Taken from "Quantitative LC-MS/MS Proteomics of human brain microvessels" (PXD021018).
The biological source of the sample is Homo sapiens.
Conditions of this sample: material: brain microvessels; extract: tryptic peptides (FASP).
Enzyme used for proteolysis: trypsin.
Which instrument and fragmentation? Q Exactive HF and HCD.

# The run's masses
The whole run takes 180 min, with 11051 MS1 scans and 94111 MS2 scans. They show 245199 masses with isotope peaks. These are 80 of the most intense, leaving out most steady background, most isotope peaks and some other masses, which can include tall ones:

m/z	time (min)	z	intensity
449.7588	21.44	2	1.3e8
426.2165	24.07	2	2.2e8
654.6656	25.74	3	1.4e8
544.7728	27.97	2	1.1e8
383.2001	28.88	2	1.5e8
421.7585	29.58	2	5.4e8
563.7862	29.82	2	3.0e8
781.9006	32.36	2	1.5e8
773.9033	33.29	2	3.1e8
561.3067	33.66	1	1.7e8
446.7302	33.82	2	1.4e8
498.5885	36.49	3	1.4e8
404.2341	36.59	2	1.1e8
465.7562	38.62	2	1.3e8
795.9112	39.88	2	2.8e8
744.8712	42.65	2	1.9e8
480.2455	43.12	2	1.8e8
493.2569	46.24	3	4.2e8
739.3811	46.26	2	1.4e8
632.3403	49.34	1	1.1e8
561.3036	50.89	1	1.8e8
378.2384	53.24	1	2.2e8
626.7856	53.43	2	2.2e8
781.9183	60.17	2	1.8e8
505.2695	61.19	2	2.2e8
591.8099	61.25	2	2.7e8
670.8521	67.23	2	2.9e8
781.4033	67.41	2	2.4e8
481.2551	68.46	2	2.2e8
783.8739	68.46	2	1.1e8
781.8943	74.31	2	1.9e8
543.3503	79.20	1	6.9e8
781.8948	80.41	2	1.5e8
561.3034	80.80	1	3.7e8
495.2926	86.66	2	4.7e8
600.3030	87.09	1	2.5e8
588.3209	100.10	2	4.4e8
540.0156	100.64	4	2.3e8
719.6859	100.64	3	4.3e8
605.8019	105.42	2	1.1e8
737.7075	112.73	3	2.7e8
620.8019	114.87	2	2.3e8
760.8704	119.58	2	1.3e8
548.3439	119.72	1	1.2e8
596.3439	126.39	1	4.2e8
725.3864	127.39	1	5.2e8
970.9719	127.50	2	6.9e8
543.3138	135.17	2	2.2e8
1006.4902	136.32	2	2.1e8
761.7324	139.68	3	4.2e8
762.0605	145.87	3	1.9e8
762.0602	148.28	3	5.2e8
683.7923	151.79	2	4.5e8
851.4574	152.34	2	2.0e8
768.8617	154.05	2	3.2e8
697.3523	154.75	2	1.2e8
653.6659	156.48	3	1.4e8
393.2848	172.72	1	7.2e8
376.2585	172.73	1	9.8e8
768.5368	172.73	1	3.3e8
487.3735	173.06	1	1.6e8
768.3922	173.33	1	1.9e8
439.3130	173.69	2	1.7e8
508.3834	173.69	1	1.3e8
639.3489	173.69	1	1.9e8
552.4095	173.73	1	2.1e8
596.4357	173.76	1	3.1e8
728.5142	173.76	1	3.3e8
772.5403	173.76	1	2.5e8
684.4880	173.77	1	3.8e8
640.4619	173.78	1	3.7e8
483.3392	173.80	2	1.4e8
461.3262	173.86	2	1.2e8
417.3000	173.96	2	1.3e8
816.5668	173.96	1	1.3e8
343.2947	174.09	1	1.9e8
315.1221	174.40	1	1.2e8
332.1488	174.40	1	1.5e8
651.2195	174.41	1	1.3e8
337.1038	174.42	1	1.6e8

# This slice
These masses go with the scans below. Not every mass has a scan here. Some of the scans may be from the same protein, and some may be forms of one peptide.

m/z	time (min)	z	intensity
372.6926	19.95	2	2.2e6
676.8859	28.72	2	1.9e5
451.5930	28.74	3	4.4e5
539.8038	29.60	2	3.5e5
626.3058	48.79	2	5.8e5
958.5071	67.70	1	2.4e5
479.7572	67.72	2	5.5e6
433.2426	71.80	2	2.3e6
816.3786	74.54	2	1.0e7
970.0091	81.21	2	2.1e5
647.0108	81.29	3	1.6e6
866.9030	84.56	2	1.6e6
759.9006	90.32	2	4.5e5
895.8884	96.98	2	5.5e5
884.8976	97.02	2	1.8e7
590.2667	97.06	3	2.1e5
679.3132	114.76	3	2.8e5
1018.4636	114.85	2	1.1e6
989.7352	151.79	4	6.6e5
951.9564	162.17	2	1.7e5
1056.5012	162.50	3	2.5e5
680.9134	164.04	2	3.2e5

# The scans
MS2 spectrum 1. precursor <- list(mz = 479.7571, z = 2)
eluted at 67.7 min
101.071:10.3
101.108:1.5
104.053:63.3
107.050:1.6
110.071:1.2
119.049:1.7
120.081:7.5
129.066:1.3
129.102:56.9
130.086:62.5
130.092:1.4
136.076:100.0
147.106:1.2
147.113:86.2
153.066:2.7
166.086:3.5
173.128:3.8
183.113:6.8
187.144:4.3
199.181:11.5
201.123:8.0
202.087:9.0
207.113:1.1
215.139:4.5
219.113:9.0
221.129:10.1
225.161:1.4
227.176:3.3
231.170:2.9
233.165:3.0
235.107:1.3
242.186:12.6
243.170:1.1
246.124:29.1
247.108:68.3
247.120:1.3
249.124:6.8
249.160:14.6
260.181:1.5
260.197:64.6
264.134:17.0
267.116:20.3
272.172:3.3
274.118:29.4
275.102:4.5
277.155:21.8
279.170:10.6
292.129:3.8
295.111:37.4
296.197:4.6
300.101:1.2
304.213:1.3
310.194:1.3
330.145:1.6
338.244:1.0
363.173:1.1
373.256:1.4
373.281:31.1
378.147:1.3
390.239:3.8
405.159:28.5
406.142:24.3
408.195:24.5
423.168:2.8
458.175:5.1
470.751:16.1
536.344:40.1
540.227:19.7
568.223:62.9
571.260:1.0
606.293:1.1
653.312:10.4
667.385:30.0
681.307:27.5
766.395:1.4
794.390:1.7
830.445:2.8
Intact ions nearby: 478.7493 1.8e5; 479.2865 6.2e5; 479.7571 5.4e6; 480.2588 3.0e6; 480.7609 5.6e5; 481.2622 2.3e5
Proposed sequence: QYMYLLK
Confidence: very high, 99%
Next best: nothing close
From: Fibrinogen beta chain (FGB, P02675)
Fragment matches: y1+ 147.113, y2+ 260.197, y3+ 373.281, y4+ 536.344, y5+ 667.385, y6+ 830.445, b2+ 292.129, b3+ 423.168, y1-H2O+ 129.102, y1-NH3+ 130.086, y2-H2O+ 242.186, y2-NH3+ 243.170, b2-H2O+ 274.118, b2-NH3+ 275.102, b3-H2O+ 405.159, b3-NH3+ 406.142, b4-H2O+ 568.223, b5-H2O+ 681.307, b6-H2O+ 794.390, a1+ 101.071, a2+ 264.134, parent-H2O++ 470.751, int. LL-CO 199.181, int. LL 227.176, int. YL-CO 249.160, int. YM-CO 267.116, int. YL 277.155, int. YM 295.111, int. YLL 390.239, int. MYL 408.195, int. YMY 458.175, int. YMYL 571.260, imm K 101.108, imm M 104.053, imm Y 136.076

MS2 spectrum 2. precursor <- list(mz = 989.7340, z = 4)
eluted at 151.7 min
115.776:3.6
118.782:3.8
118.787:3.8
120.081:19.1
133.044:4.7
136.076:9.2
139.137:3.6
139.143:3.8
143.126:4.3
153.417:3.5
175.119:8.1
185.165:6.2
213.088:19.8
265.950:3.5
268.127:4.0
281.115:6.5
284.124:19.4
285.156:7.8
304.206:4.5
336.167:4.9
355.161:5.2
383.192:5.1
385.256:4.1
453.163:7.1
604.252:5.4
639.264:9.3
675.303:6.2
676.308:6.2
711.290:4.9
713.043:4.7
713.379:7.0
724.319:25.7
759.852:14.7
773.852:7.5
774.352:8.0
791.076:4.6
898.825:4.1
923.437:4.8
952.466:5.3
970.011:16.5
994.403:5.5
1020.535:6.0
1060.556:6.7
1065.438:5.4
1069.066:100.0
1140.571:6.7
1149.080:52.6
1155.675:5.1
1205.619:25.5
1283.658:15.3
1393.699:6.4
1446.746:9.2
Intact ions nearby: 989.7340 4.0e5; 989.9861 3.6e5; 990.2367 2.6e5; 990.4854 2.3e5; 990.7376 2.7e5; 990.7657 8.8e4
Proposed sequence: APDAGGC[Carbamidomethyl]LHADPDLGVLC[Carbamidomethyl]PTGC[Carbamidomethyl]QLQEALLQQERPIR
Confidence: high, 90%
Next best: nothing close
From: Fibrinogen beta chain (FGB, P02675)
Fragment matches: y1+ 175.119, y3+ 385.256, y16++ 970.011, y17++ 1020.535, y18++ 1069.066, y18+++ 713.043, y19++ 1149.080, y20++ 1205.619, y22++ 1283.658, b3+ 284.124, b4+ 355.161, b11+ 1065.438, b13++ 639.264, b15++ 724.319, b16++ 773.852, y18-NH3++ 1060.556, y19-NH3++ 1140.571, int. PD 213.088, int. PDLG 383.192, imm C(cam) 133.044, y18+++ isotope 713.379, b16++ isotope 774.352

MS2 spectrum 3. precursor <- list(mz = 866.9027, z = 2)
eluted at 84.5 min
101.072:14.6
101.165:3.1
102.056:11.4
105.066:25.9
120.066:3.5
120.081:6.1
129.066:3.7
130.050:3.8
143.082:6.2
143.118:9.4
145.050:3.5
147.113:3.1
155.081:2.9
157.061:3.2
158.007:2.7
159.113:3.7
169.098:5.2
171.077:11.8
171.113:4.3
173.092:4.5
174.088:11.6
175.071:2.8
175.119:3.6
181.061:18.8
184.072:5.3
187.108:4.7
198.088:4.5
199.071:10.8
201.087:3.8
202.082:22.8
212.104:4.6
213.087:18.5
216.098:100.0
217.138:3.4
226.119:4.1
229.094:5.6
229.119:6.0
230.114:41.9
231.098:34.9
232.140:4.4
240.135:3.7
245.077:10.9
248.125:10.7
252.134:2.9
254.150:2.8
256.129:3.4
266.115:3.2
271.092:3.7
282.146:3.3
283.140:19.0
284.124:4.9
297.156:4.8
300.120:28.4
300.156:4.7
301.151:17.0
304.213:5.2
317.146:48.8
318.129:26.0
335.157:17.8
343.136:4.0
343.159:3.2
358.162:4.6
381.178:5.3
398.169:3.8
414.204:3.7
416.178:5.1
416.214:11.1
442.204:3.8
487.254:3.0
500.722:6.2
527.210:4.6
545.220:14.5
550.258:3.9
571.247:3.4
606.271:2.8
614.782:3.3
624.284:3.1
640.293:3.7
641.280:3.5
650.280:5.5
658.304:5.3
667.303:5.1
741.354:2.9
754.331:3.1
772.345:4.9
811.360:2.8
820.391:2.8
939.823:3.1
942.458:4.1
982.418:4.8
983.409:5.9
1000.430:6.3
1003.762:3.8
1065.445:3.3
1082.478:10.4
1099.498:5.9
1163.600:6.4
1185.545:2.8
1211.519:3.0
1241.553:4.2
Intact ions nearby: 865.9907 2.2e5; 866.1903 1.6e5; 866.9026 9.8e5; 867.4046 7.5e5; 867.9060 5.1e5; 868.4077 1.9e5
Proposed sequence: NSVDELNNNVEAVSQT
Confidence: very high, 99%
Next best: nothing close
From: Fibrinogen beta chain (FGB, P02675)
Fragment matches: y1+ 120.066, y2+ 248.125, y3+ 335.157, b2+ 202.082, b3+ 301.151, b4+ 416.178, b5+ 545.220, b6+ 658.304, b7+ 772.345, b9+ 1000.430, b10+ 1099.498, y1-H2O+ 102.056, y2-H2O+ 230.114, y2-NH3+ 231.098, y3-H2O+ 317.146, y3-NH3+ 318.129, y4-H2O+ 416.214, y5-H2O+ 487.254, b2-H2O+ 184.072, b3-H2O+ 283.140, b3-NH3+ 284.124, b4-H2O+ 398.169, b5-H2O+ 527.210, b6-H2O+ 640.293, b6-NH3+ 641.280, b7-H2O+ 754.331, b9-H2O+ 982.418, b9-NH3+ 983.409, b10-NH3+ 1082.478, b11-NH3+ 1211.519, a2+ 174.088, int. AV-CO 143.118, int. SV-CO 159.113, int. SV-H2O 169.098, int. AV 171.113, int. EA-CO 173.092, int. SV 187.108, int. SQ-H2O 198.088, int. EA 201.087, int. SQ 216.098, int. NN 229.094, int. VE 229.119, int. DE 245.077, int. VEA-H2O 282.146, int. VEA 300.156, int. NNN 343.136, int. NVE 343.159, int. DEL 358.162, int. NNNV 442.204, imm Q 101.072

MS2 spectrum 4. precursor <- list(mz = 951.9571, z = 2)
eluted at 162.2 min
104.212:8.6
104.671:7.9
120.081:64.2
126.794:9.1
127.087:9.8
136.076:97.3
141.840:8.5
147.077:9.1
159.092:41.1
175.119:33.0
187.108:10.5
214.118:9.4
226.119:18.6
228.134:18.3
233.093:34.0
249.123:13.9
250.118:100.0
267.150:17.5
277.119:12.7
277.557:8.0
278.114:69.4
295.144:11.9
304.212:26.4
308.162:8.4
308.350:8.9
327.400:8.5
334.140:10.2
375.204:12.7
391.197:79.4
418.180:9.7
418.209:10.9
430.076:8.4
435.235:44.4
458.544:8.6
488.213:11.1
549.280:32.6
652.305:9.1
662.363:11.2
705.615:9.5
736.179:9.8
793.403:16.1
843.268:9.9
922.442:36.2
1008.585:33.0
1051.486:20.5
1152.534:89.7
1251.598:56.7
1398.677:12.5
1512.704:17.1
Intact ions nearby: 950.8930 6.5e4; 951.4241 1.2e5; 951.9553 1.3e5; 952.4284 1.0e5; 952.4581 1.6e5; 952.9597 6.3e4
Proposed sequence: NYLNFVTEEMINPYR
Confidence: very high, 99%
Next best: nothing close
From: Large neutral amino acids transporter small subunit 1 (SLC7A5, Q01650)
Fragment matches: y1+ 175.119, y3+ 435.235, y4+ 549.280, y5+ 662.363, y6+ 793.403, y7+ 922.442, y8+ 1051.486, y9+ 1152.534, y10+ 1251.598, y11+ 1398.677, y12+ 1512.704, b2+ 278.114, b3+ 391.197, b5+ 652.305, y3-NH3+ 418.209, b4-NH3+ 488.213, a2+ 250.118, int. LN 228.134, int. LNF 375.204, imm F 120.081, imm Y 136.076

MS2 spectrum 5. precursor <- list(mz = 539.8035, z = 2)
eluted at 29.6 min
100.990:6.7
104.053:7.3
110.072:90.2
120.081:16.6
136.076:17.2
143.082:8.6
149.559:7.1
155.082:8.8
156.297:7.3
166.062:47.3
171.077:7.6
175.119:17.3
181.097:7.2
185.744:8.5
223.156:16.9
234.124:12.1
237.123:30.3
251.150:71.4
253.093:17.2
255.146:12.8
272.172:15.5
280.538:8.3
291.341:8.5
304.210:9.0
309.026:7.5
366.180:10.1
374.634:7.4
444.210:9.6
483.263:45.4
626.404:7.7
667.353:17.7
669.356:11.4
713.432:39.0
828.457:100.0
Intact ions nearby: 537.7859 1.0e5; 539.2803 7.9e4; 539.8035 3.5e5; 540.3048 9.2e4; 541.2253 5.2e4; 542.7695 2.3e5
Proposed sequence: LHDSIQIPR
Confidence: very high, 99%
Next best: nothing close
From: Dystrophin (DMD, P11532)
Fragment matches: y1+ 175.119, y2+ 272.172, y5+ 626.404, y6+ 713.432, y7+ 828.457, y8++ 483.263, b2+ 251.150, b3+ 366.180, y2-NH3+ 255.146, a2+ 223.156, int. HD 253.093, int. DSIQ 444.210, imm H 110.072

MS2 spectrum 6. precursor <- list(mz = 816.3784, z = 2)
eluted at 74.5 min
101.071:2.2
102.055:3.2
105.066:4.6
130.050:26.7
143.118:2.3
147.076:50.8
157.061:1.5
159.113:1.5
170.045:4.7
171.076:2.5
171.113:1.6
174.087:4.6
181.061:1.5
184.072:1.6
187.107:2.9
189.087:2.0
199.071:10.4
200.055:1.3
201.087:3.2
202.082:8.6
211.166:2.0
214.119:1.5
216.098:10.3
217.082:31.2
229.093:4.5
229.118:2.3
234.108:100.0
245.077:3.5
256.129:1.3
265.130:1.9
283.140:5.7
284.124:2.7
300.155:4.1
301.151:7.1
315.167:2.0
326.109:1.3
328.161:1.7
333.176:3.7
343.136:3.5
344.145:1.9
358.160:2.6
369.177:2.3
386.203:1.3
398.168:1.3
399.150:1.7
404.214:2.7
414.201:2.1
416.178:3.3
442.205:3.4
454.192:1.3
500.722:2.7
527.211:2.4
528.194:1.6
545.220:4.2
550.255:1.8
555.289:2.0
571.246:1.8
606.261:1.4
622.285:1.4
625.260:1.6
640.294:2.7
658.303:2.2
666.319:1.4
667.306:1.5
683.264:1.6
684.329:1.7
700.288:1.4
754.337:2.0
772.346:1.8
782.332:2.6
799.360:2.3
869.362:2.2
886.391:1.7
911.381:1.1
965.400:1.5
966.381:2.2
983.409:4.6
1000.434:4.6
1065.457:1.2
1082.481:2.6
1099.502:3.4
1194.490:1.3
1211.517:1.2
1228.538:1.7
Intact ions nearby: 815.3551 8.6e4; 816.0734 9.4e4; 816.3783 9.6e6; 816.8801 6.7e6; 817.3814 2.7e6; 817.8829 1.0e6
Compared with scan 3, the neutral mass is about 101.05 Da lighter. Shared peaks include that scan's b2+, b3+, b4+, b5+, b6+, b7+, b9+ and b10+. Moved by the same mass: scan 3's y2+ to 147.076 (y1+ here), y3+ to 234.108 (y2+ here).
Proposed sequence: NSVDELNNNVEAVSQ
Confidence: very high, 99%
Next best: nothing close
From: Fibrinogen beta chain (FGB, P02675)
Fragment matches: y1+ 147.076, y2+ 234.108, y3+ 333.176, y4+ 404.214, b2+ 202.082, b3+ 301.151, b4+ 416.178, b5+ 545.220, b6+ 658.303, b7+ 772.346, b8+ 886.391, b9+ 1000.434, b10+ 1099.502, b11+ 1228.538, y1-NH3+ 130.050, y2-H2O+ 216.098, y2-NH3+ 217.082, y3-H2O+ 315.167, y4-H2O+ 386.203, b2-H2O+ 184.072, b3-H2O+ 283.140, b3-NH3+ 284.124, b4-H2O+ 398.168, b4-NH3+ 399.150, b5-H2O+ 527.211, b5-NH3+ 528.194, b6-H2O+ 640.294, b7-H2O+ 754.337, b8-NH3+ 869.362, b9-NH3+ 983.409, b10-NH3+ 1082.481, b11-NH3+ 1211.517, a2+ 174.087, int. AV-CO 143.118, int. SV-CO 159.113, int. AV 171.113, int. SV 187.107, int. EA 201.087, int. NV 214.119, int. NN 229.093, int. VE 229.118, int. DE 245.077, int. VEA 300.155, int. NNV 328.161, int. NNN 343.136, int. VDE 344.145, int. DEL 358.160, int. NVEA 414.201, int. NNNV 442.205, imm Q 101.071, imm E 102.055

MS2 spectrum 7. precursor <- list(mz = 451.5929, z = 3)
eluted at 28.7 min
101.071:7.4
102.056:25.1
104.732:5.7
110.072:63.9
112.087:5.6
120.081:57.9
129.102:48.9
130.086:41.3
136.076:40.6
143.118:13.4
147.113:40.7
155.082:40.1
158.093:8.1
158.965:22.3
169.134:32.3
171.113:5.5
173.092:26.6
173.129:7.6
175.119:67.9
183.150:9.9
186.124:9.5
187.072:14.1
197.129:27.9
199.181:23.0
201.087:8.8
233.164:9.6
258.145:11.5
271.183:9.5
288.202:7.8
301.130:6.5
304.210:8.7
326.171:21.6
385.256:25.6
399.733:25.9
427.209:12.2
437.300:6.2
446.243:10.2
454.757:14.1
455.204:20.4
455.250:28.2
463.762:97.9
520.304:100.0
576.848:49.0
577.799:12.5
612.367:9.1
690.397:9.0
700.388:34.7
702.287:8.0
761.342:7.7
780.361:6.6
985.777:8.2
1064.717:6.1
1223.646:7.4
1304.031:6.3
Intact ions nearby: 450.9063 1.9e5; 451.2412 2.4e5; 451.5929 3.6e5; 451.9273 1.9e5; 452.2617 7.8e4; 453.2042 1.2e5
Proposed sequence: EALLQQERPIR
Confidence: very high, 99%
Next best: nothing close
From: Fibrinogen beta chain (FGB, P02675)
Fragment matches: y1+ 175.119, y2+ 288.202, y3+ 385.256, y4++ 271.183, y6++ 399.733, y7++ 463.762, y8++ 520.304, y9++ 576.848, y10++ 612.367, b2+ 201.087, y1-NH3+ 158.093, y7-H2O++ 454.757, y7-NH3++ 455.250, a1+ 102.056, a2+ 173.092, imm Q 101.071, imm R-NH3 112.087

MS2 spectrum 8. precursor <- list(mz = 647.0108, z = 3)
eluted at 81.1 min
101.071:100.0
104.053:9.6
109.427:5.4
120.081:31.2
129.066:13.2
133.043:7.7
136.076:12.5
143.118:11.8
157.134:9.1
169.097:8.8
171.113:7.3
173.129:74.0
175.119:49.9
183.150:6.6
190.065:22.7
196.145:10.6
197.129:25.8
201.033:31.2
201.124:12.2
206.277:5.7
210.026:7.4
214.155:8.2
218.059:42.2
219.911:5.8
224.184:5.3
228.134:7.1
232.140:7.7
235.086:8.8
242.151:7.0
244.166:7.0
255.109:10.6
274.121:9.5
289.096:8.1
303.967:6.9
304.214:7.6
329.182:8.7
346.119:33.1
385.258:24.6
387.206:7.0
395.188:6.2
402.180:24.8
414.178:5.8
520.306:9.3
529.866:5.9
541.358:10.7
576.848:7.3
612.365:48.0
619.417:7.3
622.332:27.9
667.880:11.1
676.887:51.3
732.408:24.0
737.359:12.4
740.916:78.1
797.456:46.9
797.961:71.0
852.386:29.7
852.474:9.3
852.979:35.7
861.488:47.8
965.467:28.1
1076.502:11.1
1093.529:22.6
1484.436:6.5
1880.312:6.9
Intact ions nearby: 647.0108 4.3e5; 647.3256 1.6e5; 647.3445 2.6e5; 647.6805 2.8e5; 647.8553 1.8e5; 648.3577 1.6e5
Relative to scan 7, this peptide measures about 586.25 Da heavier. The peaks in common include that scan's y1+, y3+, y8++, y9++ and y10++.
Proposed sequence: GC[Carbamidomethyl]QLQEALLQQERPIR
Confidence: very high, 99%
Next best: nothing close
From: Fibrinogen beta chain (FGB, P02675)
Fragment matches: y1+ 175.119, y3+ 385.258, y4+ 541.358, y8++ 520.306, y9++ 576.848, y10++ 612.365, y11++ 676.887, y12++ 740.916, y13++ 797.456, y14++ 861.488, b2+ 218.059, b3+ 346.119, y11-H2O++ 667.880, y12-NH3++ 732.408, y14-H2O++ 852.474, y14-NH3++ 852.979, a2+ 190.065, int. QL-CO 214.155, int. QL 242.151, int. C[Carbamidomethyl]Q 289.096, int. C[Carbamidomethyl]QL 402.180, imm Q 101.071, imm C(cam) 133.043, y13++ isotope 797.961

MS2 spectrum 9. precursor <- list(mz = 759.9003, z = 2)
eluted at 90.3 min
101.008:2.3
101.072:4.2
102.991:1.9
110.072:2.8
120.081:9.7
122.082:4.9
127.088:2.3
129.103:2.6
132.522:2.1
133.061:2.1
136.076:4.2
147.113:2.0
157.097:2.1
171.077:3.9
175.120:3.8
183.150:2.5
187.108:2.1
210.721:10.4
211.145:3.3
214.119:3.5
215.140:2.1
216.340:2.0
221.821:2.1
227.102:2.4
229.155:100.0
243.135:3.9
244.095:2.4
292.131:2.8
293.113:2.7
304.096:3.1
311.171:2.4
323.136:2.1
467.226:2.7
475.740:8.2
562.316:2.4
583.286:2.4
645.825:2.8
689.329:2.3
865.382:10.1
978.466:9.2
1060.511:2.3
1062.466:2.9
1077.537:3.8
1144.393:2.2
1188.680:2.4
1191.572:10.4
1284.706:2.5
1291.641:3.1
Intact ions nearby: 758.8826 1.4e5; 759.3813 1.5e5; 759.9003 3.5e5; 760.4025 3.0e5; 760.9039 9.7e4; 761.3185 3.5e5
Proposed sequence: LEQEHNNLVNVPL
Confidence: very high, 99%
Next best: nothing close
From: Dystrophin (DMD, P11532)
Fragment matches: y2+ 229.155, b2+ 243.135, b7+ 865.382, b8+ 978.466, b9+ 1077.537, b10+ 1191.572, b11++ 645.825, y2-H2O+ 211.145, b9-NH3+ 1060.511, a2+ 215.140, int. VN 214.119, int. NVP 311.171, imm Q 101.072, imm H 110.072

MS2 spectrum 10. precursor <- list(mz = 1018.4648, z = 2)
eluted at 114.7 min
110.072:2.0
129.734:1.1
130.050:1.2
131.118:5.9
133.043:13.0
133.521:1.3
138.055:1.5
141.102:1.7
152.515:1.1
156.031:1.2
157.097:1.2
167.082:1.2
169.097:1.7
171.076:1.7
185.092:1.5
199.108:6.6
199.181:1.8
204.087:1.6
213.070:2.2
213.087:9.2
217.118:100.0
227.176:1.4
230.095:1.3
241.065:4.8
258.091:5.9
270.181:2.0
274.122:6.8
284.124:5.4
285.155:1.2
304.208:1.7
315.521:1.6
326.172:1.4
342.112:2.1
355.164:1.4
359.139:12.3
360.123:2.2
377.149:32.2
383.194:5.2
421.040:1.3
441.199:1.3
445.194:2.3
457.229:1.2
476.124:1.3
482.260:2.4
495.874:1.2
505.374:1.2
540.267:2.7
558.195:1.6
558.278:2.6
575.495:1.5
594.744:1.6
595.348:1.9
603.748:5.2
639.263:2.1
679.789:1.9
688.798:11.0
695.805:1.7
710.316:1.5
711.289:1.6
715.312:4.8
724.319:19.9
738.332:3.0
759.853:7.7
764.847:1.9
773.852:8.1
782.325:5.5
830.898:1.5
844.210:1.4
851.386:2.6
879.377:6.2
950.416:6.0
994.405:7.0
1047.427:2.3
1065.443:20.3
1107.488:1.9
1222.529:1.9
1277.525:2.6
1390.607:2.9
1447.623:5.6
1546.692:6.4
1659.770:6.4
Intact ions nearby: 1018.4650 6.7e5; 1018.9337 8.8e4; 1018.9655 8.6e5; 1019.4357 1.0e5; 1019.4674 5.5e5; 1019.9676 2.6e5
Against scan 2, the neutral mass is about 1919.99 Da lighter. Shared peaks include scan 2's b3+, b4+, b11+, b13++, b15++ and b16++.
Proposed sequence: APDAGGC[Carbamidomethyl]LHADPDLGVLC[Carbamidomethyl]PT
Confidence: very high, 99%
Next best: nothing close
From: Fibrinogen beta chain (FGB, P02675)
Fragment matches: y2+ 217.118, y3+ 377.149, b2+ 169.097, b3+ 284.124, b4+ 355.164, b9+ 879.377, b10+ 950.416, b11+ 1065.443, b13+ 1277.525, b13++ 639.263, b14+ 1390.607, b14++ 695.805, b15+ 1447.623, b15++ 724.319, b16+ 1546.692, b16++ 773.852, b17+ 1659.770, y2-H2O+ 199.108, y3-H2O+ 359.139, b11-H2O+ 1047.427, b15-H2O++ 715.312, b16-H2O++ 764.847, a2+ 141.102, a9+ 851.386, int. GV 157.097, int. PD-CO 185.092, int. PD 213.087, int. C[Carbamidomethyl]P-CO 230.095, int. C[Carbamidomethyl]P 258.091, int. LGV 270.181, int. C[Carbamidomethyl]L 274.122, int. PDL 326.172, int. PDLG 383.194, int. DPDL 441.199, int. PDLGV 482.260, int. PDAGGC[Carbamidomethyl] 558.195, int. PDLGVL 595.348, imm H 110.072, imm C(cam) 133.043

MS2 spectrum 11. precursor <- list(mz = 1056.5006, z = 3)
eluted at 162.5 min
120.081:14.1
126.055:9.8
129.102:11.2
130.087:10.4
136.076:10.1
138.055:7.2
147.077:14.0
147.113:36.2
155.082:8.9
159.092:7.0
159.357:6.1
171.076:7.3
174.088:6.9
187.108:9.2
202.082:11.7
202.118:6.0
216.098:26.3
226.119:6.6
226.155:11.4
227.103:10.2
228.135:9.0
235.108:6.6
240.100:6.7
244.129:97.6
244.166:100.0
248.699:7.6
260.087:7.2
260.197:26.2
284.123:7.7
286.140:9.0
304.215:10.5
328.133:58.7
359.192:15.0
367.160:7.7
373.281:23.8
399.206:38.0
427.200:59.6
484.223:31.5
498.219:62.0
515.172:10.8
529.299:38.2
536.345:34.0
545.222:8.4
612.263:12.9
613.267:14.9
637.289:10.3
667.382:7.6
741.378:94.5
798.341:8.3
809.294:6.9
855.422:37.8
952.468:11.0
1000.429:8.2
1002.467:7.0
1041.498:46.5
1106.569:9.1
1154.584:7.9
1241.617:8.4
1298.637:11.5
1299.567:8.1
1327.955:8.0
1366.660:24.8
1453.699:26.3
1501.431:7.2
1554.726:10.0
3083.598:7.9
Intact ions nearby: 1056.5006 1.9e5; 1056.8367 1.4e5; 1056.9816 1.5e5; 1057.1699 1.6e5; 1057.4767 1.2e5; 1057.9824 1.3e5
Compared with scan 3, the neutral mass is about 1434.69 Da heavier. Recurring here: that scan's b2+, b5+ and b9+. Shifted by that mass: scan 3's y1+ to 1554.726 (y13+ here).
Proposed sequence: NSVDELNNNVEAVSQTSSSSFQYMYLLK
Confidence: high, 90%
Next best: nothing close
From: Fibrinogen beta chain (FGB, P02675)
Fragment matches: y1+ 147.113, y2+ 260.197, y3+ 373.281, y4+ 536.345, y5+ 667.382, y11+ 1366.660, y12+ 1453.699, y13+ 1554.726, b2+ 202.082, b5+ 545.222, b9+ 1000.429, b12+ 1299.567, y1-H2O+ 129.102, y1-NH3+ 130.087, b3-NH3+ 284.123, a2+ 174.088, imm F 120.081, imm Y 136.076

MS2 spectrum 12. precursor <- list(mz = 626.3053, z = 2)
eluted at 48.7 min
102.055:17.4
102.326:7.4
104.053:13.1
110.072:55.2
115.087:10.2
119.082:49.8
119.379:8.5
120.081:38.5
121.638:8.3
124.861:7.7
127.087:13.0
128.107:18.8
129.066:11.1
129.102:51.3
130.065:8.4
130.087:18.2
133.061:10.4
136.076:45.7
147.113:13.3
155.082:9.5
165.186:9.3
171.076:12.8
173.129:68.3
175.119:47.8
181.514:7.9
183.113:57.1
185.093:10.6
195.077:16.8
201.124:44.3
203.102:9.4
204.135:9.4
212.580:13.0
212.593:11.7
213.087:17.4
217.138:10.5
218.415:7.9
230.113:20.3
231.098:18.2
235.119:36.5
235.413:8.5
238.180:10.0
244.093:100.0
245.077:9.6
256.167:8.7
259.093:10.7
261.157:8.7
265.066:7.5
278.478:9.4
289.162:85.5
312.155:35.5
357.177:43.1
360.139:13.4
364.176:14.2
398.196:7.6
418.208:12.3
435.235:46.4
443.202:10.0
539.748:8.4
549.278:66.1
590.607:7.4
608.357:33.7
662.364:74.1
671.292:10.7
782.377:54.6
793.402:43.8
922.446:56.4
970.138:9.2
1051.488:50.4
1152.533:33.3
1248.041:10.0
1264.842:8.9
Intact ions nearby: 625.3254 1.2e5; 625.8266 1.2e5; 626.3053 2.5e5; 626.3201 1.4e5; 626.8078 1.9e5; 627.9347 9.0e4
Compared with scan 4, this peptide measures about 651.30 Da lighter. The peaks in common include that scan's y1+, y3+, y4+, y5+, y6+, y7+, y8+ and y9+.
Proposed sequence: VTEEMINPYR
Confidence: very high, 99%
Next best: nothing close
From: Large neutral amino acids transporter small subunit 1 (SLC7A5, Q01650)
Fragment matches: y1+ 175.119, y3+ 435.235, y4+ 549.278, y5+ 662.364, y6+ 793.402, y7+ 922.446, y8+ 1051.488, y9+ 1152.533, b2+ 201.124, y3-NH3+ 418.208, b2-H2O+ 183.113, b3-H2O+ 312.155, a2+ 173.129, int. TEE 360.139, imm E 102.055, imm M 104.053, imm Y 136.076

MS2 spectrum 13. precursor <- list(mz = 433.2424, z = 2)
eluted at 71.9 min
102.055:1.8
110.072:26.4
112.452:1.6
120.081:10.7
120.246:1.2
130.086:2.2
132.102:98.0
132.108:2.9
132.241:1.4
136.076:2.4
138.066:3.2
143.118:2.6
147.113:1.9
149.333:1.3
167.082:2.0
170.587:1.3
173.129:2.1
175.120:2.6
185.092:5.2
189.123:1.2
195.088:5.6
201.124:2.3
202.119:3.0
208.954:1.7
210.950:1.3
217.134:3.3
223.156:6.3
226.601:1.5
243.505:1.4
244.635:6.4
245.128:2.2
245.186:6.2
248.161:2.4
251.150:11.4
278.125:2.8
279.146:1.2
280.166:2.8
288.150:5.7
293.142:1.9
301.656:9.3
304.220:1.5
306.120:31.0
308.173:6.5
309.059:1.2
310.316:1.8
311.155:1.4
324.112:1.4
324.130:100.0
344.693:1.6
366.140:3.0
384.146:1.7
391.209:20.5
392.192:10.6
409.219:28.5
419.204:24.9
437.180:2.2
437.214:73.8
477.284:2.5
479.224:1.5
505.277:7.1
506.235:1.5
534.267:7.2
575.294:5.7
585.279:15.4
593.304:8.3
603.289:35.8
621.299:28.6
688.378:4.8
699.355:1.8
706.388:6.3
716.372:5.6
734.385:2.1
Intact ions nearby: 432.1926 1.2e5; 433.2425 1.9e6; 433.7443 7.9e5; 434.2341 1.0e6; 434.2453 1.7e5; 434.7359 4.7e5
Proposed sequence: EGHLPSIL
Confidence: high, 95%
Next best: nothing close
From: Large neutral amino acids transporter small subunit 1 (SLC7A5, Q01650) (or a close relative)
Fragment matches: y1+ 132.102, y2+ 245.186, b3+ 324.130, b4+ 437.214, b5+ 534.267, b6+ 621.299, b6++ 311.155, b7+ 734.385, b3-H2O+ 306.120, b4-H2O+ 419.204, b6-H2O+ 603.289, b7-H2O+ 716.372, a1+ 102.055, a4+ 409.219, a6+ 593.304, a7+ 706.388, int. PS-H2O 167.082, int. SI-CO 173.129, int. PS 185.092, int. GH 195.088, int. SI 201.124, int. HL-CO 223.156, int. HL 251.150, int. GHL 308.173, imm H 110.072

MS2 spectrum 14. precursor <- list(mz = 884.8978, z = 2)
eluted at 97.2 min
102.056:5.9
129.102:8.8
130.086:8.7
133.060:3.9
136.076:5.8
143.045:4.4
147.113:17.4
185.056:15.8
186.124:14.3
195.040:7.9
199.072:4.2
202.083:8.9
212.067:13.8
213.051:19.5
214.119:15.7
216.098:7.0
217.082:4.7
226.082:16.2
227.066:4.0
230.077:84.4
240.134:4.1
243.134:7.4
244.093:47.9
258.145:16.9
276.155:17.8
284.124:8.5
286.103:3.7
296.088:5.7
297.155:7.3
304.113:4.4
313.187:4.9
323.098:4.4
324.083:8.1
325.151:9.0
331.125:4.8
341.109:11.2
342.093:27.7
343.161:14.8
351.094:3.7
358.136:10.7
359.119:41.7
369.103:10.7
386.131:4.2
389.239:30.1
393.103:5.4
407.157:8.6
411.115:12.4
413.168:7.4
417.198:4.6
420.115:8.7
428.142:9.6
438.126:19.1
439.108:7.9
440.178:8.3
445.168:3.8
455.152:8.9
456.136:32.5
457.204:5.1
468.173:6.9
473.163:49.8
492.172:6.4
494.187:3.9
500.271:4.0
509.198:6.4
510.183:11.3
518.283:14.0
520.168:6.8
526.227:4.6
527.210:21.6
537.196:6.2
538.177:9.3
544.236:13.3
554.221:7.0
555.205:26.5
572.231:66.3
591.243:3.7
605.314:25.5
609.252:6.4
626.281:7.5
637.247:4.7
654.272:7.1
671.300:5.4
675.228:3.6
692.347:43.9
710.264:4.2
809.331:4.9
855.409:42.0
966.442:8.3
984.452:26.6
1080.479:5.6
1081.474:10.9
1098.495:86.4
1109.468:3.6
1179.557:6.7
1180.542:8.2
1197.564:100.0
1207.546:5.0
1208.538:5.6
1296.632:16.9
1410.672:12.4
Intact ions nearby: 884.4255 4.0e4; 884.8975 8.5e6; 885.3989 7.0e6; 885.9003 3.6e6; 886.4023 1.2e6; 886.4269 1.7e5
Proposed sequence: DNENVVNEYSSELEK
Confidence: very high, 99%
Next best: nothing close
From: Fibrinogen beta chain (FGB, P02675)
Fragment matches: y1+ 147.113, y2+ 276.155, y3+ 389.239, y4+ 518.283, y5+ 605.314, y6+ 692.347, y7+ 855.409, y8+ 984.452, y9+ 1098.495, y10+ 1197.564, y11+ 1296.632, y12+ 1410.672, b2+ 230.077, b3+ 359.119, b4+ 473.163, b5+ 572.231, b6+ 671.300, y1-H2O+ 129.102, y1-NH3+ 130.086, y2-H2O+ 258.145, y4-H2O+ 500.271, y8-H2O+ 966.442, y9-H2O+ 1080.479, y9-NH3+ 1081.474, y10-H2O+ 1179.557, y10-NH3+ 1180.542, b2-H2O+ 212.067, b2-NH3+ 213.051, b3-H2O+ 341.109, b3-NH3+ 342.093, b4-H2O+ 455.152, b4-NH3+ 456.136, b5-H2O+ 554.221, b5-NH3+ 555.205, b6-NH3+ 654.272, a2+ 202.083, a3+ 331.125, a4+ 445.168, a5+ 544.236, int. NV-CO 186.124, int. SE-H2O 199.072, int. NV 214.119, int. NE-CO 216.098, int. SE 217.082, int. NE-H2O 226.082, int. EL 243.134, int. NE 244.093, int. SSE-H2O 286.103, int. SSE 304.113, int. NVV 313.187, int. ENV-H2O 325.151, int. ENV 343.161, int. NEN 358.136, int. NEY 407.157, int. SSEL 417.198, int. NENV 457.204, int. NEYS 494.187, imm E 102.056, imm Y 136.076

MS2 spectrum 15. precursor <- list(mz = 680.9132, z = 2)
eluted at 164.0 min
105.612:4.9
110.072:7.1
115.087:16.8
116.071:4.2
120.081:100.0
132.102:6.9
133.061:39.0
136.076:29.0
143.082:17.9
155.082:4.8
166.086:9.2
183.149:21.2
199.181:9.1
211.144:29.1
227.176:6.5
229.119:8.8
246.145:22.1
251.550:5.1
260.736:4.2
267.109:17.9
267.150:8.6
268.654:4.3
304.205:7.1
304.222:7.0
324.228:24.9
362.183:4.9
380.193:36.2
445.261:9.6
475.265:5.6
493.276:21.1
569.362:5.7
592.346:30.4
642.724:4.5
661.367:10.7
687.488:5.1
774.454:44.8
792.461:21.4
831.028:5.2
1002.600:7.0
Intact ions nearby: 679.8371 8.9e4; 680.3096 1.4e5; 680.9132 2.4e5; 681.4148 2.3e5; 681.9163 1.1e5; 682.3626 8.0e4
Proposed sequence: EHLLVSIPLLIN
Confidence: very high, 99%
Next best: nothing close
From: Exportin-2 (CSE1L, P55060)
Fragment matches: y1+ 133.061, y2+ 246.145, y5+ 569.362, b2+ 267.109, b3+ 380.193, b4+ 493.276, b5+ 592.346, b7+ 792.461, b8++ 445.261, b9+ 1002.600, y2-NH3+ 229.119, b3-H2O+ 362.183, b4-H2O+ 475.265, b6-H2O+ 661.367, b7-H2O+ 774.454, int. IP-CO 183.149, int. LL-CO 199.181, int. IP 211.144, int. LL 227.176, int. IPL 324.228, imm H 110.072

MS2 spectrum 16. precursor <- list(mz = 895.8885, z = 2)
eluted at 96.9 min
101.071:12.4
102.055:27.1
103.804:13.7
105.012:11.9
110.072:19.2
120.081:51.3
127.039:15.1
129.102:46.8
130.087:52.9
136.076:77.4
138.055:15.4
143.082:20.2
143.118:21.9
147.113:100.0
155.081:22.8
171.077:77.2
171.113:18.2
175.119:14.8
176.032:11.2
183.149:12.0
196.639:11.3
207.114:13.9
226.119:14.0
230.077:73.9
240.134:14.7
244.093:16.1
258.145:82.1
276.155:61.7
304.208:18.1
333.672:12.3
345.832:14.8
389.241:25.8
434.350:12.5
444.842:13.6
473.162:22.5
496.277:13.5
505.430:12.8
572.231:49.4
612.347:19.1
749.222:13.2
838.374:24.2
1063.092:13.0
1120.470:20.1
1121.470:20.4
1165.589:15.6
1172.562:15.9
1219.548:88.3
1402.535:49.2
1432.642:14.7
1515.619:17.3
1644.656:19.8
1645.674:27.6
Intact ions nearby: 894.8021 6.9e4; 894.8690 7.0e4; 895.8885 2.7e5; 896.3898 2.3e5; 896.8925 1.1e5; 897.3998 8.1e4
Relative to scan 14, this peptide measures about 21.98 Da heavier. Recurring here: that scan's b2+, b4+, b5+, y1+, y2+ and y3+. Shifted by that mass: scan 14's y9+ to 1120.470, y10+ to 1219.548, y12+ to 1432.642.
Proposed sequence: DNENVVNEYSSELEK with a sodium ion in place of a proton (+21.982 Da) (unlocalised)
Confidence: high, 90%
Next best: nothing close
From: Fibrinogen beta chain (FGB, P02675)
Fragment matches: y1+ 147.113, y2+ 276.155, y3+ 389.241, y9+ 1120.470, y10+ 1219.548, y12+ 1432.642, y14++ 838.374, b2+ 230.077, b4+ 473.162, b5+ 572.231, b12+ 1402.535, b13+ 1515.619, b14+ 1644.656, y1-H2O+ 129.102, y1-NH3+ 130.087, y2-H2O+ 258.145, int. NE 244.093, imm E 102.055, imm Y 136.076, y9+ isotope 1121.470

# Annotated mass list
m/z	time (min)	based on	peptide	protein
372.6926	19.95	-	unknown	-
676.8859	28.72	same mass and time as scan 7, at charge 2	EALLQQERPIR	FGB
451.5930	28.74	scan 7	EALLQQERPIR	FGB
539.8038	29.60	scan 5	LHDSIQIPR	DMD
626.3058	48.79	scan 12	VTEEMINPYR	SLC7A5
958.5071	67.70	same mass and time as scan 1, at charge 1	QYMYLLK	FGB
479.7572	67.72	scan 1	QYMYLLK	FGB
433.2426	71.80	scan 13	EGHLPSIL	SLC7A5 (or a close relative)
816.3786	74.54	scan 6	NSVDELNNNVEAVSQ	FGB
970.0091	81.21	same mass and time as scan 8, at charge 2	GC[Carbamidomethyl]QLQEALLQQERPIR	FGB
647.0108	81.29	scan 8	GC[Carbamidomethyl]QLQEALLQQERPIR	FGB
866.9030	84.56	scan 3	NSVDELNNNVEAVSQT	FGB
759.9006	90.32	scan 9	LEQEHNNLVNVPL	DMD
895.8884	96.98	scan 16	DNENVVNEYSSELEK and a sodium ion in place of a proton (+21.982 Da), position not fixed by the fragments	FGB
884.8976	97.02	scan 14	DNENVVNEYSSELEK	FGB
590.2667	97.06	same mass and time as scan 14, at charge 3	DNENVVNEYSSELEK	FGB
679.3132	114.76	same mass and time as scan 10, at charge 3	APDAGGC[Carbamidomethyl]LHADPDLGVLC[Carbamidomethyl]PT	FGB
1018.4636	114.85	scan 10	APDAGGC[Carbamidomethyl]LHADPDLGVLC[Carbamidomethyl]PT	FGB
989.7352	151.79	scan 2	APDAGGC[Carbamidomethyl]LHADPDLGVLC[Carbamidomethyl]PTGC[Carbamidomethyl]QLQEALLQQERPIR	FGB
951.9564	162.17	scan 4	NYLNFVTEEMINPYR	SLC7A5
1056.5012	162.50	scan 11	NSVDELNNNVEAVSQTSSSSFQYMYLLK	FGB
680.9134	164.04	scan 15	EHLLVSIPLLIN	CSE1L

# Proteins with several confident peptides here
- Scans 1, 2, 3, 6, 7, 8, 10, 11, 14 and 16: 9 peptides of Fibrinogen beta chain (FGB, P02675). These scans cover residues 89-152 and 164-178 of its 491 residues.
- Scans 4, 12 and 13: 3 peptides of Large neutral amino acids transporter small subunit 1 (SLC7A5, Q01650). These scans cover residues 258-272 and 356-363 of its 507 residues. 1 of the peptides could also come from a close relative.
- Scans 5 and 9: 2 peptides of Dystrophin (DMD, P11532). These scans cover residues 3161-3173 and 3238-3246 of its 3685 residues.